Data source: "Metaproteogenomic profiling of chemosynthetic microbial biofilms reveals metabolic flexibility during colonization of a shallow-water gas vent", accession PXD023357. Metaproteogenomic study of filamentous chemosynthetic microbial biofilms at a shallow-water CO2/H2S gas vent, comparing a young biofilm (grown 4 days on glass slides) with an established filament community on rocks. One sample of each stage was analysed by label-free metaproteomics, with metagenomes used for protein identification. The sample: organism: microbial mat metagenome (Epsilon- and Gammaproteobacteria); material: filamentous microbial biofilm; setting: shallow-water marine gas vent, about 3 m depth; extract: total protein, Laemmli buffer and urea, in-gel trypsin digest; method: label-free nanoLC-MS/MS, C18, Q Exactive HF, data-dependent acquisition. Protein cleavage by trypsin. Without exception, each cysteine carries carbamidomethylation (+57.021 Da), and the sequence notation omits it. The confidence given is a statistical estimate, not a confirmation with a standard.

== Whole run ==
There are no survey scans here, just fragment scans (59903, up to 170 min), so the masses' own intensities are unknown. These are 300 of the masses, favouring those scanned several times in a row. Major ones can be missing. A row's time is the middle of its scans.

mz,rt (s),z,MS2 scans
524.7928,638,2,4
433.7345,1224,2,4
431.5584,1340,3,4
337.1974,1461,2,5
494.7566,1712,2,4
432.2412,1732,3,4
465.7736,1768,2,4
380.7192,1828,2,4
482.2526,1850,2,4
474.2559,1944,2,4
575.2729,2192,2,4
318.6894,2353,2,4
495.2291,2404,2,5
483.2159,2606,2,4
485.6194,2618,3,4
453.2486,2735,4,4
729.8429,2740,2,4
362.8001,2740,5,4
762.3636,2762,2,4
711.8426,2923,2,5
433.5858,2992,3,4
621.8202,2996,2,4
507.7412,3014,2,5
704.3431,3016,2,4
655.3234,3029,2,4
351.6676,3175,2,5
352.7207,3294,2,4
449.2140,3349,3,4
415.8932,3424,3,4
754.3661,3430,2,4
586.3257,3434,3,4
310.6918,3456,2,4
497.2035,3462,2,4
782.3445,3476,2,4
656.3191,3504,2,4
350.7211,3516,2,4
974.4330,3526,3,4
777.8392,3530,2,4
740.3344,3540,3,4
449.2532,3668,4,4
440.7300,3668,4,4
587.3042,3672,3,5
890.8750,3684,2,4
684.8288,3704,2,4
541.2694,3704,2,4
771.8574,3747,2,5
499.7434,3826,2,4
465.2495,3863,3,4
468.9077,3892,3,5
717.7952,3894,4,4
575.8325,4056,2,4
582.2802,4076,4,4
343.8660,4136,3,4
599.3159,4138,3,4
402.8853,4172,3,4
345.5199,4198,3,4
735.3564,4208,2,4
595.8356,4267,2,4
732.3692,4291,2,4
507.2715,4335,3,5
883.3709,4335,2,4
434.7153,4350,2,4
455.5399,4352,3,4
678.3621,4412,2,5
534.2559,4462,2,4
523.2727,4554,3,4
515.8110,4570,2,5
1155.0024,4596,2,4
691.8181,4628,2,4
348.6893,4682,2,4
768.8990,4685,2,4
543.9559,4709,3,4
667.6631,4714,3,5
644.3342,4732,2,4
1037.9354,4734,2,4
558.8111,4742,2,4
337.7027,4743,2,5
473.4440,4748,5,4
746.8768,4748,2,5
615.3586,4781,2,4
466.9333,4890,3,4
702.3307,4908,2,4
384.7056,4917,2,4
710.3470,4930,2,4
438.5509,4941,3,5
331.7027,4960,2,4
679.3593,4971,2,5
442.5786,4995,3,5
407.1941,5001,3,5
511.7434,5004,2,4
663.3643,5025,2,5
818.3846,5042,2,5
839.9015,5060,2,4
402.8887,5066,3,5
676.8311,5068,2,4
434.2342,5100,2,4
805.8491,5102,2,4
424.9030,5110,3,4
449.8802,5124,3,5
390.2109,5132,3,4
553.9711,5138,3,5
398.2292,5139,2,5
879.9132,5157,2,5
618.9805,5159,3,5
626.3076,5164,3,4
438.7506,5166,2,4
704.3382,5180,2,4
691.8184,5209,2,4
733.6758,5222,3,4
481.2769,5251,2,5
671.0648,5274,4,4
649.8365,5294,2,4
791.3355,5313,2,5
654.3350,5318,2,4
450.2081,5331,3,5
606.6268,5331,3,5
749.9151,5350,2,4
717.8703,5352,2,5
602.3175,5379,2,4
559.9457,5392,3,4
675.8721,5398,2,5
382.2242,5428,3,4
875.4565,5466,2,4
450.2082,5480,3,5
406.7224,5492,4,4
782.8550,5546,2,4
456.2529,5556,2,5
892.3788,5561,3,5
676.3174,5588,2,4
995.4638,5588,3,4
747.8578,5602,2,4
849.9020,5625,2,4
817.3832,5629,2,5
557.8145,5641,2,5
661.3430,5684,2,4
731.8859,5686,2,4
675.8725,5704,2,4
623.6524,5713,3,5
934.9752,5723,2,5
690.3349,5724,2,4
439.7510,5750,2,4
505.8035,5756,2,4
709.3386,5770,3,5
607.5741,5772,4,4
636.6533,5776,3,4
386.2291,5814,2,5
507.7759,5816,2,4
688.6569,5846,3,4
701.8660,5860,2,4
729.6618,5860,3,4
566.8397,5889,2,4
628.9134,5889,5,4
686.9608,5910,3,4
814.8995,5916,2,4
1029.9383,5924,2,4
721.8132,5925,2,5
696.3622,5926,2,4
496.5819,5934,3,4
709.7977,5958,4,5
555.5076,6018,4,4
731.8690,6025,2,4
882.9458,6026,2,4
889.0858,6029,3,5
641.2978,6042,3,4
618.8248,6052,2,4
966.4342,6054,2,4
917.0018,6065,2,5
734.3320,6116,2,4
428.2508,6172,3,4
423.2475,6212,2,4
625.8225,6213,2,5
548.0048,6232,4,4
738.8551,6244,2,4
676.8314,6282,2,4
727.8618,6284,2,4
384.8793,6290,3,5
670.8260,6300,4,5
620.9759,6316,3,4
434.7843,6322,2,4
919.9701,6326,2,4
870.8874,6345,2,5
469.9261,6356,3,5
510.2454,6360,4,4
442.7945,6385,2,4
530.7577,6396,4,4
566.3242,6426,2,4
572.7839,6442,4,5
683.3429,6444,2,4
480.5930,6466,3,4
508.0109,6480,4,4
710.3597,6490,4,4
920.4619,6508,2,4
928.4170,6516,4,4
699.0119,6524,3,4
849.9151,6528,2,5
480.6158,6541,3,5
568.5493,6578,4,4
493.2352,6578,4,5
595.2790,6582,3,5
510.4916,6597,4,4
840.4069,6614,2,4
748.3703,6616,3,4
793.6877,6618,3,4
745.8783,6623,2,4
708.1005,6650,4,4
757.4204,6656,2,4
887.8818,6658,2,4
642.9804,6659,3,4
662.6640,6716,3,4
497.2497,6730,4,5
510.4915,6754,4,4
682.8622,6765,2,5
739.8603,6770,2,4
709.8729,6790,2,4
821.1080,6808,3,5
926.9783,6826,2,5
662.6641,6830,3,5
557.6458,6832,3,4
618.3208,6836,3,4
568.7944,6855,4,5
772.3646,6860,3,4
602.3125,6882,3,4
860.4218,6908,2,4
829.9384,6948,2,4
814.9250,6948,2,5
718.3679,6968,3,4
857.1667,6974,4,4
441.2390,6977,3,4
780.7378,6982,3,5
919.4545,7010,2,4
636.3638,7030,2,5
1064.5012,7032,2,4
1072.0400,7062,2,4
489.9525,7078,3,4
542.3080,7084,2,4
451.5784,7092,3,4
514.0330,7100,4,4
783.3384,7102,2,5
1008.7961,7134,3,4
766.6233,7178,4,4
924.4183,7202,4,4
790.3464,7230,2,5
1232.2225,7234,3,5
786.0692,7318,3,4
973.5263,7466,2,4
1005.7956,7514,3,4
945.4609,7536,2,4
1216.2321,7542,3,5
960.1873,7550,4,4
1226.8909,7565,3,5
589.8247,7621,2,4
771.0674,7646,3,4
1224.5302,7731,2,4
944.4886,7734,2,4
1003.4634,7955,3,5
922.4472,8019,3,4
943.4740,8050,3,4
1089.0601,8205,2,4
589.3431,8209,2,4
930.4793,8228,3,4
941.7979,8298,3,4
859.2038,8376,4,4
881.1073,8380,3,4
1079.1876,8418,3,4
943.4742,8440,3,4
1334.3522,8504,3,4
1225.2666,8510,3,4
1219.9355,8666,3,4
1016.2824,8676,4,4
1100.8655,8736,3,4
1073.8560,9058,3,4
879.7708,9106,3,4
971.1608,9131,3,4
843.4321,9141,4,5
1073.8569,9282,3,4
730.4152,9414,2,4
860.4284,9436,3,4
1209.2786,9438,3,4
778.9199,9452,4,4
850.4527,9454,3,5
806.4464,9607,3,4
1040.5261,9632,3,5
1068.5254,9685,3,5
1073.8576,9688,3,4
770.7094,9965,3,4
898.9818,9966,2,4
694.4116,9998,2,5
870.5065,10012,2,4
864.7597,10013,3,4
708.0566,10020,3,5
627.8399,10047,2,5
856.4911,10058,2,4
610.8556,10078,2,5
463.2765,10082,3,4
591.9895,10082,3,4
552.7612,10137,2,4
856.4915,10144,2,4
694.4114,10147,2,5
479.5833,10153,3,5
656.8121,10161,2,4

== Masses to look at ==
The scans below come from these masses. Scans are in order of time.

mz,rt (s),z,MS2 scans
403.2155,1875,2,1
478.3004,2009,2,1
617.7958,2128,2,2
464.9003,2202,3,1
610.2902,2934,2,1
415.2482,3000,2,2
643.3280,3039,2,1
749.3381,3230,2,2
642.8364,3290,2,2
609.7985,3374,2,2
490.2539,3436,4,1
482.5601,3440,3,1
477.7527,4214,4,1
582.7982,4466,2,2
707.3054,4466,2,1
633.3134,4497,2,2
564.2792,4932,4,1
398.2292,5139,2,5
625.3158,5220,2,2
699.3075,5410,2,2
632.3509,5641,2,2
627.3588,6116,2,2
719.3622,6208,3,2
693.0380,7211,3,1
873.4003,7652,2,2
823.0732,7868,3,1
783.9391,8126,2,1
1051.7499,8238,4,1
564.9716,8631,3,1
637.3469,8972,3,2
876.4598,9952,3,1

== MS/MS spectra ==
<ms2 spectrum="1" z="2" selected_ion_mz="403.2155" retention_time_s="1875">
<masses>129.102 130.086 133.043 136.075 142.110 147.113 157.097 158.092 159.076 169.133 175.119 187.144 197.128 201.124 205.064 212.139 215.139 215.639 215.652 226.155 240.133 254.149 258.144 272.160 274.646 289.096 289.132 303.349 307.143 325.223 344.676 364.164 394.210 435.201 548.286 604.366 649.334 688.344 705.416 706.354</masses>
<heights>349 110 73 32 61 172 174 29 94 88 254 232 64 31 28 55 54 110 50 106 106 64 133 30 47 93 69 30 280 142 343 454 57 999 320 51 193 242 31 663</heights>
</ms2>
Proposed sequence: VGTIAGCK
ID confidence: near certain
Annotated peaks:
- 435.201: y4
- 706.354: y7
- 364.164: y3
- 129.102: a2
- 344.676: y7-H2O++
- 548.286: y5
- 307.143: y2
- 688.344: y7-H2O
- 187.144: int. TI-CO
- 649.334: y6
- 157.097: b2
- 147.113: y1
- 258.144: b3
- 130.086: y1-NH3
- 240.133: b3-H2O
- 159.076: int. GT
- 289.096: int. AGC
- 133.043: immonium C(cam)
- 289.132: y2-H2O
- 254.149: int. GTI-H2O
- 197.128: int. TI-H2O
- 394.210: precursor-H2O++
- 215.139: int. TI
- 274.646: y5++
- 272.160: int. GTI

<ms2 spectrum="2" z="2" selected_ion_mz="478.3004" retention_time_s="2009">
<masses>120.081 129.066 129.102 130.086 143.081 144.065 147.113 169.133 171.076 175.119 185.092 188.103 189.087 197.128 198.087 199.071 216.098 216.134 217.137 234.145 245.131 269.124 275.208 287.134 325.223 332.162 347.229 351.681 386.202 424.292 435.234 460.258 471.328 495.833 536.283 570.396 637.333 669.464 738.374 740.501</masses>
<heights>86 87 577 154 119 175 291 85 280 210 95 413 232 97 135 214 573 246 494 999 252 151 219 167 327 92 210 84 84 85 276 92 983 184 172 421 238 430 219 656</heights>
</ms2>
Proposed sequence: NTAVVPVKK
ID confidence: near certain
Annotated peaks:
- 471.328: y4
- 740.501: y7
- 129.102: y1-H2O
- 216.098: b2
- 669.464: y6
- 570.396: y5
- 188.103: a2
- 325.223: int. PVK
- 147.113: y1
- 275.208: y2
- 199.071: b2-NH3
- 287.134: b3
- 130.086: y1-NH3
- 269.124: b3-H2O
- 198.087: b2-H2O
- 197.128: int. VP
- 169.133: int. VP-CO
- 424.292: int. VPVK
- 386.202: b4

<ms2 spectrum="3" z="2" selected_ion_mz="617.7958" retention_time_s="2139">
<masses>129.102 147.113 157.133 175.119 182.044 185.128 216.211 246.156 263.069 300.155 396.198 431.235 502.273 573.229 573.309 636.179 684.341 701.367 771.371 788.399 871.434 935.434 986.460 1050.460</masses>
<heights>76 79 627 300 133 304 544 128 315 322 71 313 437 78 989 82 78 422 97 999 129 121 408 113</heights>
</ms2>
Proposed sequence: ALDM[Oxidation]SQAANAAR
ID confidence: near certain
Annotated peaks:
- 788.399: y8
- 573.309: y6
- 157.133: a2
- 502.273: y5
- 701.367: y7
- 986.460: y10-CH4SO
- 300.155: b3
- 263.069: int. DM[Oxidation]
- 431.235: y4
- 185.128: b2
- 175.119: y1
- 871.434: y9-CH4SO
- 246.156: y2
- 935.434: y9
- 1050.460: y10
- 771.371: y8-NH3
- 684.341: y7-NH3

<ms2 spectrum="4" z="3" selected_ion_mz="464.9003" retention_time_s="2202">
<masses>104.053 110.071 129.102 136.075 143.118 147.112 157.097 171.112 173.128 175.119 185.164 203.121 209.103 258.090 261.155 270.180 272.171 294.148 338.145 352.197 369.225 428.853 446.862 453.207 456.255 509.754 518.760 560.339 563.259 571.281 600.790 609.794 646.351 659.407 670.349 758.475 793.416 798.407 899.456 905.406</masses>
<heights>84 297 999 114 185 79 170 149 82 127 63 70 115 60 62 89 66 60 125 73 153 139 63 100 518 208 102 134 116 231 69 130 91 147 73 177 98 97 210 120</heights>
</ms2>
Proposed sequence: GVEAHTQVDSPPR
ID confidence: near certain
Annotated peaks:
- 129.102: a2
- 456.255: y4
- 110.071: immonium H
- 571.281: y5
- 899.456: y8
- 509.754: y9-H2O++
- 157.097: b2
- 369.225: y3
- 609.794: b12++
- 175.119: y1
- 338.145: int. EAH
- 209.103: int. AH
- 518.760: y9++
- 798.407: y7
- 670.349: y6
- 352.197: y3-NH3
- 600.790: b12-H2O++
- 272.171: y2

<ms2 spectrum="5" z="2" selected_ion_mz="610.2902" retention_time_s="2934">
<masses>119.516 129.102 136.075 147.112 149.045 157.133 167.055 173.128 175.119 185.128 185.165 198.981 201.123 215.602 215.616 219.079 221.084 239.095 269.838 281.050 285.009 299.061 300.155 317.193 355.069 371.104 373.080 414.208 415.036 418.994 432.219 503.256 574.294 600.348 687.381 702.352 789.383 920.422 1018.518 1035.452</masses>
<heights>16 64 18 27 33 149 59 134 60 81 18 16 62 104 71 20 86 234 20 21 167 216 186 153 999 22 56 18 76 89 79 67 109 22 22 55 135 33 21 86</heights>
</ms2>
Against scan 3, this peptide measures about 15.01 Da lighter. The peaks in common include that scan's b2, b3 and y1. Moved by the same mass: scan 3's y9 to 920.422, y10 to 1035.452.
Proposed sequence: ALDMSQAAN[Deamidated]AAR
ID confidence: near certain
Annotated peaks:
- 300.155: b3
- 317.193: y3
- 157.133: a2
- 789.383: y8
- 574.294: y6
- 1035.452: y10
- 185.128: b2
- 432.219: y4
- 503.256: y5
- 175.119: y1
- 702.352: y7
- 920.422: y9
- 414.208: y4-H2O

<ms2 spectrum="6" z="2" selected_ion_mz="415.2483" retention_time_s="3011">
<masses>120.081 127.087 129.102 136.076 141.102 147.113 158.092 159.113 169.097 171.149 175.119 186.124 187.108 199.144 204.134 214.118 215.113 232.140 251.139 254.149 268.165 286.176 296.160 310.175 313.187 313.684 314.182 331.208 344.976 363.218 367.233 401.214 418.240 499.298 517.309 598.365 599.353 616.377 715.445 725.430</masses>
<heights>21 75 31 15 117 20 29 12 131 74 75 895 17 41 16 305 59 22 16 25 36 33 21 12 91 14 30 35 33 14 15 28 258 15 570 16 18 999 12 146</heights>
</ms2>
Proposed sequence: NVVVSVGR
ID confidence: near certain
Annotated peaks:
- 616.377: y6
- 186.124: a2
- 517.309: y5
- 214.118: b2
- 418.240: y4
- 169.097: int. VS-H2O
- 313.187: b3
- 175.119: y1
- 171.149: int. VV-CO
- 215.113: y2-NH3
- 199.144: int. VV
- 268.165: int. VVS-H2O
- 331.208: y3
- 286.176: int. VVS
- 314.182: y3-NH3
- 158.092: y1-NH3
- 401.214: y4-NH3
- 232.140: y2
- 296.160: b3-NH3
- 599.353: y6-NH3
- 187.108: int. VS
- 499.298: y5-H2O
- 159.113: int. VS-CO
- 715.445: y7

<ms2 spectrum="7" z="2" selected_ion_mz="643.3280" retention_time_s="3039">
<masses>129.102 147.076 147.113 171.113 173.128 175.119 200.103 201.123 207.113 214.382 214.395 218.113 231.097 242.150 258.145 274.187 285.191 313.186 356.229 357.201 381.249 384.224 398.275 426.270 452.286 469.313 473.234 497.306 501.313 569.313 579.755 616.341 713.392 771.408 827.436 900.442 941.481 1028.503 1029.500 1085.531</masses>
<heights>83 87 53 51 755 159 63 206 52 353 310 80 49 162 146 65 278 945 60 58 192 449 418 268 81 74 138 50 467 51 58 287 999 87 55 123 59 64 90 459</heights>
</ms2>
Proposed sequence: SLGSNNPN[Deamidated]NLVR
ID confidence: near certain
Annotated peaks:
- 713.392: y6
- 173.128: a2
- 501.313: y4
- 1085.531: y10
- 616.341: y5
- 201.123: b2
- 175.119: y1
- 258.145: b3
- 274.187: y2
- 1028.503: y9
- 941.481: y8
- 357.201: y6++
- 827.436: y7
- 171.113: int. LG

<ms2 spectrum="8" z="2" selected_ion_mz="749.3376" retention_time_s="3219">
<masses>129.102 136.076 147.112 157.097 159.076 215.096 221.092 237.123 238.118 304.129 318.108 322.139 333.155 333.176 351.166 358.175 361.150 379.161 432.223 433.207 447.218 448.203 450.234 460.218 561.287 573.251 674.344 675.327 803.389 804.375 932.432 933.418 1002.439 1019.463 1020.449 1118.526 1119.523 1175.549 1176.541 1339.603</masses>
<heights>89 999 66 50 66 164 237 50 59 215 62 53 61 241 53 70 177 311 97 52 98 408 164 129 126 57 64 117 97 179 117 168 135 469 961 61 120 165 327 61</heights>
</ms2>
Proposed sequence: not identified

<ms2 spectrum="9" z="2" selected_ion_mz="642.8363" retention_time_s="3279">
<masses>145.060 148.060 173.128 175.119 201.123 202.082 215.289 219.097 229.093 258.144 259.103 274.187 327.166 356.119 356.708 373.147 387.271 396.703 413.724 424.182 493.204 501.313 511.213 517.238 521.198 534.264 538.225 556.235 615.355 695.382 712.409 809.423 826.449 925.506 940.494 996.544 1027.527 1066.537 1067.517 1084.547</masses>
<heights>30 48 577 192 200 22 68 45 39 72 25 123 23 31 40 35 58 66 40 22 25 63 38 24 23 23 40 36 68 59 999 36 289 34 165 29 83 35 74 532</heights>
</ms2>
Against scan 7, the neutral mass is about 0.98 Da lighter. Recurring here: scan 7's b2, b3, y1, y2 and y4. Shifted by that mass, divided by the ion's charge: scan 7's y5 to 615.355, y6 to 712.409, y6++ to 356.708, y7 to 826.449, y8 to 940.494.
Proposed sequence: SLGSNNPNNLVR
ID confidence: likely
Alternative assignments: SIGSNNPNNLVR (long shot)
I/L variants: identical fragment masses.
Annotated peaks (best match):
- 712.409: y6
- 173.128: a2
- 1084.547: y10
- 826.449: y7
- 201.123: b2
- 175.119: y1
- 940.494: y8
- 274.187: y2
- 1027.527: y9
- 1067.517: y10-NH3
- 258.144: b3
- 615.355: y5
- 501.313: y4
- 695.382: y6-NH3
- 387.271: y3
- 356.708: y6++
- 229.093: int. NN
- 556.235: b6-NH3
- 809.423: y7-NH3
- 1066.537: y10-H2O
- 373.147: int. GSNN
- 145.060: int. GS
- 259.103: int. GSN
- 327.166: b4-H2O
- 534.264: y10-NH3++
- 202.082: int. SN

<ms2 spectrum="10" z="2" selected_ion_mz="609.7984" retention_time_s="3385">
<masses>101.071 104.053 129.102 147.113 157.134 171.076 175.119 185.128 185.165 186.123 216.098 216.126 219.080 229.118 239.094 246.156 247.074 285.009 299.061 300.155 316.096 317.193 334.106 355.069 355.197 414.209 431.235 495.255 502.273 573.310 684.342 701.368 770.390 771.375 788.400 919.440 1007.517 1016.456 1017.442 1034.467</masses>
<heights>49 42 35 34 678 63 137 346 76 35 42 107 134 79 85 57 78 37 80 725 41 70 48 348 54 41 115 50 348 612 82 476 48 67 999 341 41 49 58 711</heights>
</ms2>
Against scan 5, the neutral mass is about 0.98 Da lighter. The peaks in common include that scan's b2, b3, y1 and y3. Shifted by that mass: scan 5's y4 to 431.235, y5 to 502.273, y6 to 573.310, y7 to 701.368, y8 to 788.400.
Proposed sequence: ALDMSQAANAAR
ID confidence: near certain
Annotated peaks:
- 788.400: y8
- 300.155: b3
- 1034.467: y10
- 157.134: a2
- 573.310: y6
- 701.368: y7
- 502.273: y5
- 185.128: b2
- 919.440: y9
- 175.119: y1
- 219.080: int. MS
- 431.235: y4
- 684.342: y7-NH3
- 229.118: int. LD
- 247.074: int. DM
- 317.193: y3
- 771.375: y8-NH3
- 1017.442: y10-NH3
- 246.156: y2
- 101.071: immonium Q
- 1016.456: y10-H2O
- 770.390: y8-H2O
- 334.106: int. DMS
- 216.098: int. SQ
- 104.053: immonium M
- 316.096: int. DMS-H2O
- 414.209: y4-NH3

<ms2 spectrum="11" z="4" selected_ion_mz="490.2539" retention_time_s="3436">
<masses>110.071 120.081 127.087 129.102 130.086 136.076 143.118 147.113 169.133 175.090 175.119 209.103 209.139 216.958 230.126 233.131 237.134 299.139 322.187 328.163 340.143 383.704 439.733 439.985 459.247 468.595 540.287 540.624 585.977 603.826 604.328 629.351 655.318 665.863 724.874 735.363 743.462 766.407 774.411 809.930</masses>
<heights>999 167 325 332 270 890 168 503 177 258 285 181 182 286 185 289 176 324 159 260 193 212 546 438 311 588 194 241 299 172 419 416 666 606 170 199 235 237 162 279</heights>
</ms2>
Proposed sequence: not identified

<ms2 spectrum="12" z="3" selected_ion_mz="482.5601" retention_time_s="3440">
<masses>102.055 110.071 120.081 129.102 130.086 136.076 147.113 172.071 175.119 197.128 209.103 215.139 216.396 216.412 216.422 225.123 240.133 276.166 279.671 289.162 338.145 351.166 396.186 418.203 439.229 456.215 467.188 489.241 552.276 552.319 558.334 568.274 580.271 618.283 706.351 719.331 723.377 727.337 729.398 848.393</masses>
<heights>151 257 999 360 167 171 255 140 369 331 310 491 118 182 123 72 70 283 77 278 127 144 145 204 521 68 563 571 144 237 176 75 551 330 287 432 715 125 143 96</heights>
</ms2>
Proposed sequence: no reliable match

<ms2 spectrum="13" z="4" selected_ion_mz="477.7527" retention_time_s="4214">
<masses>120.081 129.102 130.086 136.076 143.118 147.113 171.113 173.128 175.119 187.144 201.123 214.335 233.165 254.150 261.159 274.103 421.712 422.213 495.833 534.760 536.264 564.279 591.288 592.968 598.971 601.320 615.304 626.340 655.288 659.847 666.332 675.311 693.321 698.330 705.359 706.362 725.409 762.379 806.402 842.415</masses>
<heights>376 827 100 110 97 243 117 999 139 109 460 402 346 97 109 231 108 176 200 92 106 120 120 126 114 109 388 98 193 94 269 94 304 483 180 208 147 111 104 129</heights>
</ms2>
Proposed sequence: IGTLKPTQ[Deamidated]GLDKGM[Oxidation]FER
ID confidence: very likely
Annotated peaks:
- 698.330: y12++
- 120.081: immonium F
- 666.332: y12-CH4SO++
- 655.288: y5
- 175.119: y1
- 591.288: y5-CH4SO
- 171.113: b2
- 598.971: y16+++
- 762.379: y13++
- 254.150: b3-H2O
- 143.118: a2
- 534.760: y9++

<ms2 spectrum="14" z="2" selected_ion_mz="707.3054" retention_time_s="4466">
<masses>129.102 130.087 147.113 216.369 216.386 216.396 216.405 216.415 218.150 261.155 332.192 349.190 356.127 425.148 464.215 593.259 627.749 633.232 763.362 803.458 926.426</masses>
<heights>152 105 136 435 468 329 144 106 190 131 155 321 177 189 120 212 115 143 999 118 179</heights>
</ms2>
Proposed sequence: EPM[Oxidation]NYGLEDMAK
ID confidence: near certain
Annotated peaks:
- 763.362: y7
- 349.190: y3
- 593.259: y5
- 218.150: y2
- 425.148: int. M[Oxidation]NY
- 926.426: y8
- 356.127: b3-H2O
- 129.102: y1-H2O
- 633.232: b5-H2O
- 147.113: y1
- 464.215: y4
- 130.087: y1-NH3

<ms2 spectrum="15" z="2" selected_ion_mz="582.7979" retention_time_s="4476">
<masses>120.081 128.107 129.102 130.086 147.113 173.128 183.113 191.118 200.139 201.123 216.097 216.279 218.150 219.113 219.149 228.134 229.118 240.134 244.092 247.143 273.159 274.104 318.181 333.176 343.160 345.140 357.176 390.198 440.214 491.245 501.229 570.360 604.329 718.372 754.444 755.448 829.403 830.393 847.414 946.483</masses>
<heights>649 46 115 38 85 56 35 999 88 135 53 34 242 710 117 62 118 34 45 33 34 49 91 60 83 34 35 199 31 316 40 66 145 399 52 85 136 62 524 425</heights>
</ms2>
Proposed sequence: AFVENLTGDAK
ID confidence: near certain
Annotated peaks:
- 191.118: a2
- 219.113: b2
- 120.081: immonium F
- 847.414: y8
- 946.483: y9
- 718.372: y7
- 491.245: y5
- 218.150: y2
- 390.198: y4
- 604.329: y6
- 829.403: y8-H2O
- 201.123: y2-NH3
- 229.118: int. VE
- 219.149: int. FV-CO
- 129.102: y1-H2O
- 318.181: b3
- 200.139: y2-H2O
- 147.113: y1
- 343.160: int. VEN
- 228.134: int. NL
- 830.393: y8-NH3
- 333.176: y3
- 216.097: int. EN-CO
- 274.104: int. TGD
- 244.092: int. EN
- 130.086: y1-NH3
- 357.176: int. ENL
- 345.140: int. TGDA
- 247.143: int. FV

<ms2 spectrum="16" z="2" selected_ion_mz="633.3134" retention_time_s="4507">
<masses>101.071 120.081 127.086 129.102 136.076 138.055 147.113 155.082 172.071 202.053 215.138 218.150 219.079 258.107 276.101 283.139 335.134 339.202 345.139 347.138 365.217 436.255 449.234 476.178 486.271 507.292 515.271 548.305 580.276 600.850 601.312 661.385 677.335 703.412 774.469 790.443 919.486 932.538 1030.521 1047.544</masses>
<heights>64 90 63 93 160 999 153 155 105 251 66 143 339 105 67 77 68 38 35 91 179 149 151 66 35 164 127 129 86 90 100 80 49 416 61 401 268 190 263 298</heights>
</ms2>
Proposed sequence: AM[Oxidation]QESPVAAFAK
ID confidence: near certain
Annotated peaks:
- 703.412: y7
- 790.443: y8
- 219.079: b2
- 1047.544: y10
- 919.486: y9
- 1030.521: y10-NH3
- 365.217: y3
- 507.292: y5
- 155.082: b2-CH4SO
- 147.113: y1
- 436.255: y4
- 218.150: y2
- 515.271: y10-H2O++
- 258.107: int. QE
- 601.312: precursor-CH4SO++
- 129.102: y1-H2O
- 347.138: b3
- 120.081: immonium F
- 283.139: b3-CH4SO
- 276.101: int. M[Oxidation]Q
- 476.178: b4
- 101.071: immonium Q
- 339.202: int. PVAA
- 486.271: int. PVAAF
- 345.139: int. QES

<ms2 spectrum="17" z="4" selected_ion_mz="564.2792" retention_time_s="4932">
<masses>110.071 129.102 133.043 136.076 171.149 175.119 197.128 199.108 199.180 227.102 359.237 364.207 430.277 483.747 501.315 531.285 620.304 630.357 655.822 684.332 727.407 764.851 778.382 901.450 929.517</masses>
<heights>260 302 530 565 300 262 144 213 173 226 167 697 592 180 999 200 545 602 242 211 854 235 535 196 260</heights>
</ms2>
Proposed sequence: KEILEEHSLCAGCPEAAALR
ID confidence: very likely
Alternative assignments: KELLEEHSLCAGCPEAAALR (long shot)
I/L variants: identical fragment masses.
Annotated peaks (best match):
- 501.315: y5
- 727.407: y7
- 364.207: y7++
- 630.357: y6
- 430.277: y4
- 620.304: b10++
- 133.043: immonium C(cam)
- 175.119: y1
- 110.071: immonium H
- 655.822: b11++
- 227.102: int. PE
- 199.108: int. PE-CO
- 684.332: b12++
- 531.285: b9-H2O++
- 483.747: b8++
- 359.237: y3

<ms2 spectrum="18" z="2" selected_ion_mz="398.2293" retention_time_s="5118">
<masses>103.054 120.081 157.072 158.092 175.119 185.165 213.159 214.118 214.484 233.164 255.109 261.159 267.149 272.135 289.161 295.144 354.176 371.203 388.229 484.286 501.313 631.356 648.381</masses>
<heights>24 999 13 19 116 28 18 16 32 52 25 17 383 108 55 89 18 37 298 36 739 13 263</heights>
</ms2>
Proposed sequence: FFVIGGR
ID confidence: likely
Alternative assignments: FFIVGGR (long shot)
Two adjacent residues could be the other way round.
Annotated peaks (best match):
- 120.081: immonium F
- 501.313: y5
- 267.149: a2
- 648.381: y6
- 175.119: y1
- 272.135: y3-NH3
- 295.144: b2
- 289.161: y3
- 484.286: y5-NH3
- 185.165: int. VI-CO
- 158.092: y1-NH3
- 213.159: int. VI
- 631.356: y6-NH3

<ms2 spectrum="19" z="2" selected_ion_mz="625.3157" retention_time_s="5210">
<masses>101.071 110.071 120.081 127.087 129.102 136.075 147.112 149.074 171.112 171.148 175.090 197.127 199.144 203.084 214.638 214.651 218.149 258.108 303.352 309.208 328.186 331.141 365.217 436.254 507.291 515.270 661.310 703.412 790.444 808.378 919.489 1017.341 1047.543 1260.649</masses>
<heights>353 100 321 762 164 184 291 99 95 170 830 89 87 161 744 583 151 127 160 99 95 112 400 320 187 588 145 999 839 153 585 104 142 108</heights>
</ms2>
Relative to scan 16, the neutral mass is about 16.00 Da lighter. Recurring here: scan 16's y2, y3, y4, y5, y7, y8, y9 and y10. Moved by the same mass: scan 16's b2 to 203.084, b3 to 331.141.
Proposed sequence: AMQESPVAAFAK
ID confidence: near certain
Annotated peaks:
- 703.412: y7
- 790.444: y8
- 175.090: a2
- 515.270: y10-H2O++
- 919.489: y9
- 365.217: y3
- 101.071: immonium Q
- 120.081: immonium F
- 436.254: y4
- 147.112: y1
- 507.291: y5
- 129.102: y1-H2O
- 203.084: b2
- 218.149: y2
- 1047.543: y10
- 258.108: int. QE
- 331.141: b3
- 171.112: int. VA
- 197.127: int. PV

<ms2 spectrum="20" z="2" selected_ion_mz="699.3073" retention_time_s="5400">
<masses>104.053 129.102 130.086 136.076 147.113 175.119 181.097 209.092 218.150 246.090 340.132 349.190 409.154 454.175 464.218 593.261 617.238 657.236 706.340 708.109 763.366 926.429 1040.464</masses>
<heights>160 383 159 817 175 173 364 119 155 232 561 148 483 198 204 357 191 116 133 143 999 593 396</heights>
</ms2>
Relative to scan 14, the neutral mass is about 16.00 Da lighter. Shared peaks include scan 14's y1, y2, y3, y4, y5, y7 and y8.
Proposed sequence: EPMNYGLEDMAK
ID confidence: near certain
Annotated peaks:
- 763.366: y7
- 136.076: immonium Y
- 926.429: y8
- 340.132: b3-H2O
- 409.154: int. MNY
- 1040.464: y9
- 129.102: y1-H2O
- 593.261: y5
- 246.090: int. MN
- 464.218: y4
- 454.175: b4-H2O
- 617.238: b5-H2O
- 147.113: y1
- 104.053: immonium M
- 130.086: y1-NH3
- 218.150: y2
- 349.190: y3
- 706.340: y6
- 209.092: b2-H2O

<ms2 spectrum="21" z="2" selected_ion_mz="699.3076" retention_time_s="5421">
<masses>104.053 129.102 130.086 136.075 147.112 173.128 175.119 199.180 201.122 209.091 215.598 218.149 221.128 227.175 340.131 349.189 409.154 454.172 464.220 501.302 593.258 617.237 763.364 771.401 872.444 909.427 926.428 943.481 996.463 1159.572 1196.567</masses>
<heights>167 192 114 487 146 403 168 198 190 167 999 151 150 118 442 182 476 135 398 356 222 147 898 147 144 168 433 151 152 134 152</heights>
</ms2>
Same precursor as scan 20 and at about the same time. The peaks in common include scan 20's y1, y2, y3, y4, y5, y7 and y8.
Proposed sequence: EPMNYGLEDMAK
ID confidence: near certain
Annotated peaks:
- 763.364: y7
- 136.075: immonium Y
- 409.154: int. MNY
- 340.131: b3-H2O
- 926.428: y8
- 464.220: y4
- 593.258: y5
- 129.102: y1-H2O
- 201.122: y2-NH3
- 349.189: y3
- 209.091: b2-H2O
- 104.053: immonium M
- 218.149: y2
- 617.237: b5-H2O
- 147.112: y1
- 454.172: b4-H2O
- 130.086: y1-NH3

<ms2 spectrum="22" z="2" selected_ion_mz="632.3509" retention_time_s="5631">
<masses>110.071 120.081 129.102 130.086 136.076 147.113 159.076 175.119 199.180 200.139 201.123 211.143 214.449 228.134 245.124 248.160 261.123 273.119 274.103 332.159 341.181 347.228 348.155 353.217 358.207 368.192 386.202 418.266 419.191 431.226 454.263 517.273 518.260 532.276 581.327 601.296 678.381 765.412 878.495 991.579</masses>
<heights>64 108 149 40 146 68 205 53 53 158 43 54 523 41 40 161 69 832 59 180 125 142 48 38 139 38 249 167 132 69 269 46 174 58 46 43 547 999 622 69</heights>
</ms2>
Proposed sequence: TGNLLSPYAVTK
ID confidence: near certain
Annotated peaks:
- 765.412: y7
- 273.119: b3
- 878.495: y8
- 678.381: y6
- 386.202: b4
- 159.076: b2
- 332.159: int. PYA
- 418.266: y4
- 248.160: y2
- 200.139: int. NL-CO
- 129.102: y1-H2O
- 136.076: immonium Y
- 347.228: y3
- 358.207: a4
- 419.191: int. SPYA
- 431.226: int. PYAV
- 991.579: y9
- 261.123: int. PY
- 147.113: y1
- 532.276: int. PYAVT
- 348.155: int. SPY
- 581.327: y5
- 201.123: int. LS
- 228.134: int. NL
- 245.124: a3
- 130.086: y1-NH3
- 368.192: b4-H2O

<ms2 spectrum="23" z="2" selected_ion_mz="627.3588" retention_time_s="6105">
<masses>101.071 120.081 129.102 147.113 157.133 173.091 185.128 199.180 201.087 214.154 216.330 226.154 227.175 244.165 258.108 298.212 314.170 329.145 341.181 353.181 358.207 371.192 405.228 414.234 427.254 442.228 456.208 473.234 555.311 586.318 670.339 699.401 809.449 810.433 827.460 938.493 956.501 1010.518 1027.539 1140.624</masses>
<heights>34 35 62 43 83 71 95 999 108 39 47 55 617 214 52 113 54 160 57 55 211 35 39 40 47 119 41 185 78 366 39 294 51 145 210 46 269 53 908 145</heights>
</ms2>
Proposed sequence: ILAEQILDNPK
ID confidence: near certain
Annotated peaks:
- 199.180: a2
- 1027.539: y9
- 227.175: b2
- 586.318: y5
- 699.401: y6
- 956.501: y8
- 244.165: y2
- 358.207: y3
- 827.460: y7
- 473.234: y4
- 329.145: int. AEQ
- 1140.624: y10
- 810.433: y7-NH3
- 442.228: int. LAEQ
- 298.212: b3
- 201.087: int. AE
- 185.128: int. LA
- 157.133: int. LA-CO
- 555.311: b5
- 173.091: int. AE-CO
- 129.102: y1-H2O
- 341.181: y3-NH3
- 353.181: int. EQI-H2O
- 226.154: y2-H2O
- 314.170: int. LAE
- 1010.518: y9-NH3
- 258.108: int. EQ
- 809.449: y7-H2O
- 427.254: b4
- 938.493: y8-H2O
- 147.113: y1
- 456.208: y4-NH3
- 414.234: y7++
- 405.228: y7-H2O++
- 371.192: int. EQI
- 101.071: immonium Q

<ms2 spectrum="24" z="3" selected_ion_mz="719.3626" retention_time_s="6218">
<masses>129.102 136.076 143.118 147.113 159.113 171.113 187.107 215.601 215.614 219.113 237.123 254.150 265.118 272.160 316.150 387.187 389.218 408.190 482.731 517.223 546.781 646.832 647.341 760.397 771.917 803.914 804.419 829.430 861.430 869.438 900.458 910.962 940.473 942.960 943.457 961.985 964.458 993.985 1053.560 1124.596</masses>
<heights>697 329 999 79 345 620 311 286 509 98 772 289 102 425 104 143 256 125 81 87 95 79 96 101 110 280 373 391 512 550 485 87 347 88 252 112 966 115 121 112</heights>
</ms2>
Proposed sequence: GLTYDSGGLSLKPGTAMVNM[Oxidation]K
ID confidence: very likely
Annotated peaks:
- 143.118: a2
- 964.458: y9
- 237.123: int. TY-CO
- 129.102: y1-H2O
- 171.113: b2
- 861.430: y17++
- 900.458: y9-CH4SO
- 272.160: b3
- 829.430: y17-CH4SO++
- 804.419: y16++ isotope
- 136.076: immonium Y
- 254.150: b3-H2O
- 803.914: y16++
- 408.190: y3
- 771.917: y16-CH4SO++
- 265.118: int. TY
- 760.397: y15++
- 546.781: y10++
- 942.960: y18++
- 910.962: y18-CH4SO++
- 482.731: y9++
- 646.832: y12++
- 147.113: y1

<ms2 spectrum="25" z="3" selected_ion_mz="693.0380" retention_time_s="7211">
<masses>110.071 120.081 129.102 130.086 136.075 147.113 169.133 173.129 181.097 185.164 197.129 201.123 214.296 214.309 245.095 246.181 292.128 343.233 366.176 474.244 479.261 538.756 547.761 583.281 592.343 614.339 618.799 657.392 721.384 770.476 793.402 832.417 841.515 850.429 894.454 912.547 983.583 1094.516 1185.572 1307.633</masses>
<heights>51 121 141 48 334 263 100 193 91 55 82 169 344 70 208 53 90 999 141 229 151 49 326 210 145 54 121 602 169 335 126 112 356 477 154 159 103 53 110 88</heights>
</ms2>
Proposed sequence: EVHLIEEPM[Oxidation]AAAIGSGIPVK
ID confidence: near certain
Annotated peaks:
- 343.233: y3
- 657.392: y7
- 850.429: b7
- 841.515: y9
- 770.476: y8
- 547.761: b9++
- 147.113: y1
- 474.244: b8++
- 583.281: b10++
- 245.095: int. PM[Oxidation]
- 201.123: a2
- 721.384: b6
- 912.547: y10
- 479.261: b4
- 592.343: b5
- 129.102: y1-H2O
- 366.176: b3
- 618.799: b11++
- 832.417: b7-H2O
- 983.583: y11
- 169.133: int. PV-CO
- 1307.633: b12
- 197.129: int. PV
- 614.339: y13++
- 246.181: y2
- 1094.516: b9
- 110.071: immonium H
- 538.756: b9-H2O++
- 130.086: y1-NH3

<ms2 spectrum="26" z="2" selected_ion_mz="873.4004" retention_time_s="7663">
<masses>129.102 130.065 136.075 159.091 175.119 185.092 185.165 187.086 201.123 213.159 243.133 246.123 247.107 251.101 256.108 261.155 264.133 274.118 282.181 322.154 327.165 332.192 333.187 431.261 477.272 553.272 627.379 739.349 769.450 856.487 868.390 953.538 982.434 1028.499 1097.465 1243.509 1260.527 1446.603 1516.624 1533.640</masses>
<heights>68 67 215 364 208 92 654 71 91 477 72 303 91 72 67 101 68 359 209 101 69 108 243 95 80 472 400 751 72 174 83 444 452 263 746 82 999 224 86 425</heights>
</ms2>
Proposed sequence: VLSWYDNEWGYSAR
ID confidence: near certain
Annotated peaks:
- 1260.527: y10
- 739.349: y6
- 1097.465: y9
- 185.165: a2
- 213.159: b2
- 553.272: y5
- 982.434: y8
- 1533.640: y12
- 159.091: immonium W
- 274.118: int. SW
- 246.123: int. SW-CO
- 333.187: y3
- 1446.603: y11
- 136.075: immonium Y
- 282.181: b3-H2O
- 175.119: y1
- 201.123: int. LS
- 1516.624: y12-NH3
- 868.390: y7
- 1243.509: y10-NH3
- 251.101: int. YS
- 256.108: int. SW-H2O

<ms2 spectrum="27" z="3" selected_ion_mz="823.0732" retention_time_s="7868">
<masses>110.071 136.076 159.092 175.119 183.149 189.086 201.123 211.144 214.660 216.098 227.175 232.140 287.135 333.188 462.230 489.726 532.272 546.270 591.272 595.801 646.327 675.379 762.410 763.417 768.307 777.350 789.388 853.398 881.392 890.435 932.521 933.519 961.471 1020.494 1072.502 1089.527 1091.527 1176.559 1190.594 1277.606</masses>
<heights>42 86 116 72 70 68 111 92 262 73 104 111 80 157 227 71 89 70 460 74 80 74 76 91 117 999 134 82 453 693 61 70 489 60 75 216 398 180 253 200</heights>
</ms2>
Proposed sequence: AGCNEVHLPIVTSQALWEETGR
ID confidence: near certain
Annotated peaks:
- 777.350: y6
- 890.435: y7
- 961.471: y8
- 591.272: y5
- 881.392: b8
- 1091.527: b10
- 1190.594: b11
- 462.230: y4
- 1089.527: y9
- 1277.606: y11
- 1176.559: y10
- 333.188: y3
- 789.388: b15++
- 768.307: b7
- 159.092: immonium W
- 232.140: y2
- 201.123: int. VT
- 211.144: int. LP
- 853.398: a8
- 287.135: y5-H2O++
- 646.327: b12++
- 1072.502: y9-NH3
- 595.801: b11++
- 216.098: int. SQ
- 175.119: y1
- 489.726: b9++
- 546.270: b10++
- 183.149: int. LP-CO
- 189.086: int. TS
- 110.071: immonium H

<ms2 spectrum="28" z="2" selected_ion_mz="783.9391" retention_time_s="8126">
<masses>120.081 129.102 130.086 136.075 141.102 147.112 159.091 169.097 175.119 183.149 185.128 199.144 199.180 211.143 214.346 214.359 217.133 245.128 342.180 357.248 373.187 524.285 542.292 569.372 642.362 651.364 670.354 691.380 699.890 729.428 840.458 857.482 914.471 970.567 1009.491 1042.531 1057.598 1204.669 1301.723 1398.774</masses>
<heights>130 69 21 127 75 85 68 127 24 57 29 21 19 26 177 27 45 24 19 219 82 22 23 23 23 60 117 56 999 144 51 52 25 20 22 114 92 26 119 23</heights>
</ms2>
Proposed sequence: PAPPFSIQPFQPIK
ID confidence: near certain
Annotated peaks:
- 699.890: y12++
- 357.248: y3
- 729.428: y6
- 120.081: immonium F
- 169.097: b2
- 1301.723: y11
- 670.354: int. PPFSIQ
- 1057.598: y9
- 147.112: y1
- 373.187: int. QPF
- 141.102: a2
- 129.102: y1-H2O
- 651.364: y11++
- 183.149: int. PI-CO
- 691.380: y12-NH3++
- 857.482: y7
- 840.458: y7-NH3
- 217.133: int. PF-CO
- 211.143: int. PI
- 1204.669: y10
- 245.128: int. PF
- 1398.774: y12
- 542.292: int. PPFSI
- 642.362: y11-H2O++
- 130.086: y1-NH3
- 970.567: y8
- 342.180: int. PPF

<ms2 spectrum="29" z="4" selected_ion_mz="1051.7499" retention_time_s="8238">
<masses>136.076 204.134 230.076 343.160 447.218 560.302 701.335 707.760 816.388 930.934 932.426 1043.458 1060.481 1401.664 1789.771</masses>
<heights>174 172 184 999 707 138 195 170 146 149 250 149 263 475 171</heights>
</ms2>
Proposed sequence: NDIVCTLGGTEVNVGDTAPVTTVVNCNPMLQDEQIGGEGK picked at isotope +2
ID confidence: very likely
Annotated peaks:
- 343.160: b3
- 447.218: y5
- 1401.664: y13
- 1060.481: y10
- 932.426: y9
- 701.335: y13++
- 230.076: b2
- 204.134: y2
- 1789.771: y16
- 1043.458: y10-NH3
- 816.388: b7
- 560.302: y6

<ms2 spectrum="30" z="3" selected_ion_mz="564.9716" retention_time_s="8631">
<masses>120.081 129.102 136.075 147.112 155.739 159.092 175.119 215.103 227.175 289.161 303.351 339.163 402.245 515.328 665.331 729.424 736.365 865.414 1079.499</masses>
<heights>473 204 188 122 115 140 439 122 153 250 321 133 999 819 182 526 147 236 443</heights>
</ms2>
Proposed sequence: KYELMAEVDVLLGGR
ID confidence: near certain
Annotated peaks:
- 402.245: y4
- 515.328: y5
- 729.424: y7
- 1079.499: b9
- 175.119: y1
- 289.161: y3
- 865.414: b7
- 136.075: immonium Y
- 665.331: b5
- 227.175: int. LL
- 736.365: b6
- 215.103: int. VD

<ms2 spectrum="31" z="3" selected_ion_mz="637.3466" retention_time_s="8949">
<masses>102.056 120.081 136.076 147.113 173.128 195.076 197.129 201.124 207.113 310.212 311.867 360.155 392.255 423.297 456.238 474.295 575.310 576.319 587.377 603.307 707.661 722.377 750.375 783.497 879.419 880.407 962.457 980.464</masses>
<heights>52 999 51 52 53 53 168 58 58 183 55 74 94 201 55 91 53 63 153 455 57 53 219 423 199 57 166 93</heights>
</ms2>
Proposed sequence: RMPAFFETFPVILVDK
ID confidence: near certain
Annotated peaks:
- 120.081: immonium F
- 603.307: b5
- 783.497: y7
- 750.375: b6
- 423.297: int. PVIL
- 879.419: b7
- 310.212: int. PVI
- 197.129: int. PV
- 962.457: b8-H2O
- 587.377: y5
- 392.255: y7++
- 980.464: b8
- 474.295: y4
- 456.238: b4
- 575.310: a5
- 722.377: a6
- 102.056: immonium E
- 147.113: y1

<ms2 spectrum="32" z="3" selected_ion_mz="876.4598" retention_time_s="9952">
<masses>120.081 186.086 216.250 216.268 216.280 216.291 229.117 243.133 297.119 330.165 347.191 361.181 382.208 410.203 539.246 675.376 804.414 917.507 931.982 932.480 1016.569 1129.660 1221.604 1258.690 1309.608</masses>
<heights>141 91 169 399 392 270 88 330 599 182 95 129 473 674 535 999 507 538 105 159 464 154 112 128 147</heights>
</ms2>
Proposed sequence: [Gln->pyro-Glu]-QNAIELLDLFDNEIVLEPSSTKR
ID confidence: very likely
Annotated peaks:
- 675.376: y6
- 410.203: b4
- 297.119: b3
- 917.507: y8
- 539.246: b5
- 804.414: y7
- 382.208: a4
- 1016.569: y9
- 243.133: int. IE
- 932.480: y16++ isotope
- 1129.660: y10
- 120.081: immonium F
- 1258.690: y11
- 931.982: y16++
- 186.086: int. NA
- 229.117: int. LD

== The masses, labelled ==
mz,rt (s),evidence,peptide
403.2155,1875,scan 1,VGTIAGCK
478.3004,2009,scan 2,NTAVVPVKK
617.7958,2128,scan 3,ALDM[Oxidation]SQAANAAR
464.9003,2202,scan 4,GVEAHTQVDSPPR
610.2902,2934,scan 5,ALDMSQAAN[Deamidated]AAR
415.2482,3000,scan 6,NVVVSVGR
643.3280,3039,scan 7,SLGSNNPN[Deamidated]NLVR
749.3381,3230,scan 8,not assigned
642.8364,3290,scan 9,SLGSNNPNNLVR (I or L uncertain)
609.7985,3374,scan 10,ALDMSQAANAAR
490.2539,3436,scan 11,not assigned
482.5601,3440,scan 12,not assigned
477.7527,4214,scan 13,IGTLKPTQ[Deamidated]GLDKGM[Oxidation]FER
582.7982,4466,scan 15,AFVENLTGDAK
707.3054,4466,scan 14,EPM[Oxidation]NYGLEDMAK
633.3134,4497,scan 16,AM[Oxidation]QESPVAAFAK
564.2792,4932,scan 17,KEILEEHSLCAGCPEAAALR
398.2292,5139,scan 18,FFVIGGR (uncertain)
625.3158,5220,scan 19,AMQESPVAAFAK
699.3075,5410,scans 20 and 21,EPMNYGLEDMAK
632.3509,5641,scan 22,TGNLLSPYAVTK
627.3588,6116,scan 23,ILAEQILDNPK
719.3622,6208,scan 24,GLTYDSGGLSLKPGTAMVNM[Oxidation]K
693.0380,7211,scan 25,EVHLIEEPM[Oxidation]AAAIGSGIPVK
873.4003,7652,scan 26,VLSWYDNEWGYSAR
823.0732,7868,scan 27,AGCNEVHLPIVTSQALWEETGR
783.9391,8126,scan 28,PAPPFSIQPFQPIK
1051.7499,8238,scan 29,NDIVCTLGGTEVNVGDTAPVTTVVNCNPMLQDEQIGGEGK picked at isotope +2
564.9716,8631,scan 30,KYELMAEVDVLLGGR
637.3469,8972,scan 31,RMPAFFETFPVILVDK
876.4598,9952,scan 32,[Gln->pyro-Glu]-QNAIELLDLFDNEIVLEPSSTKR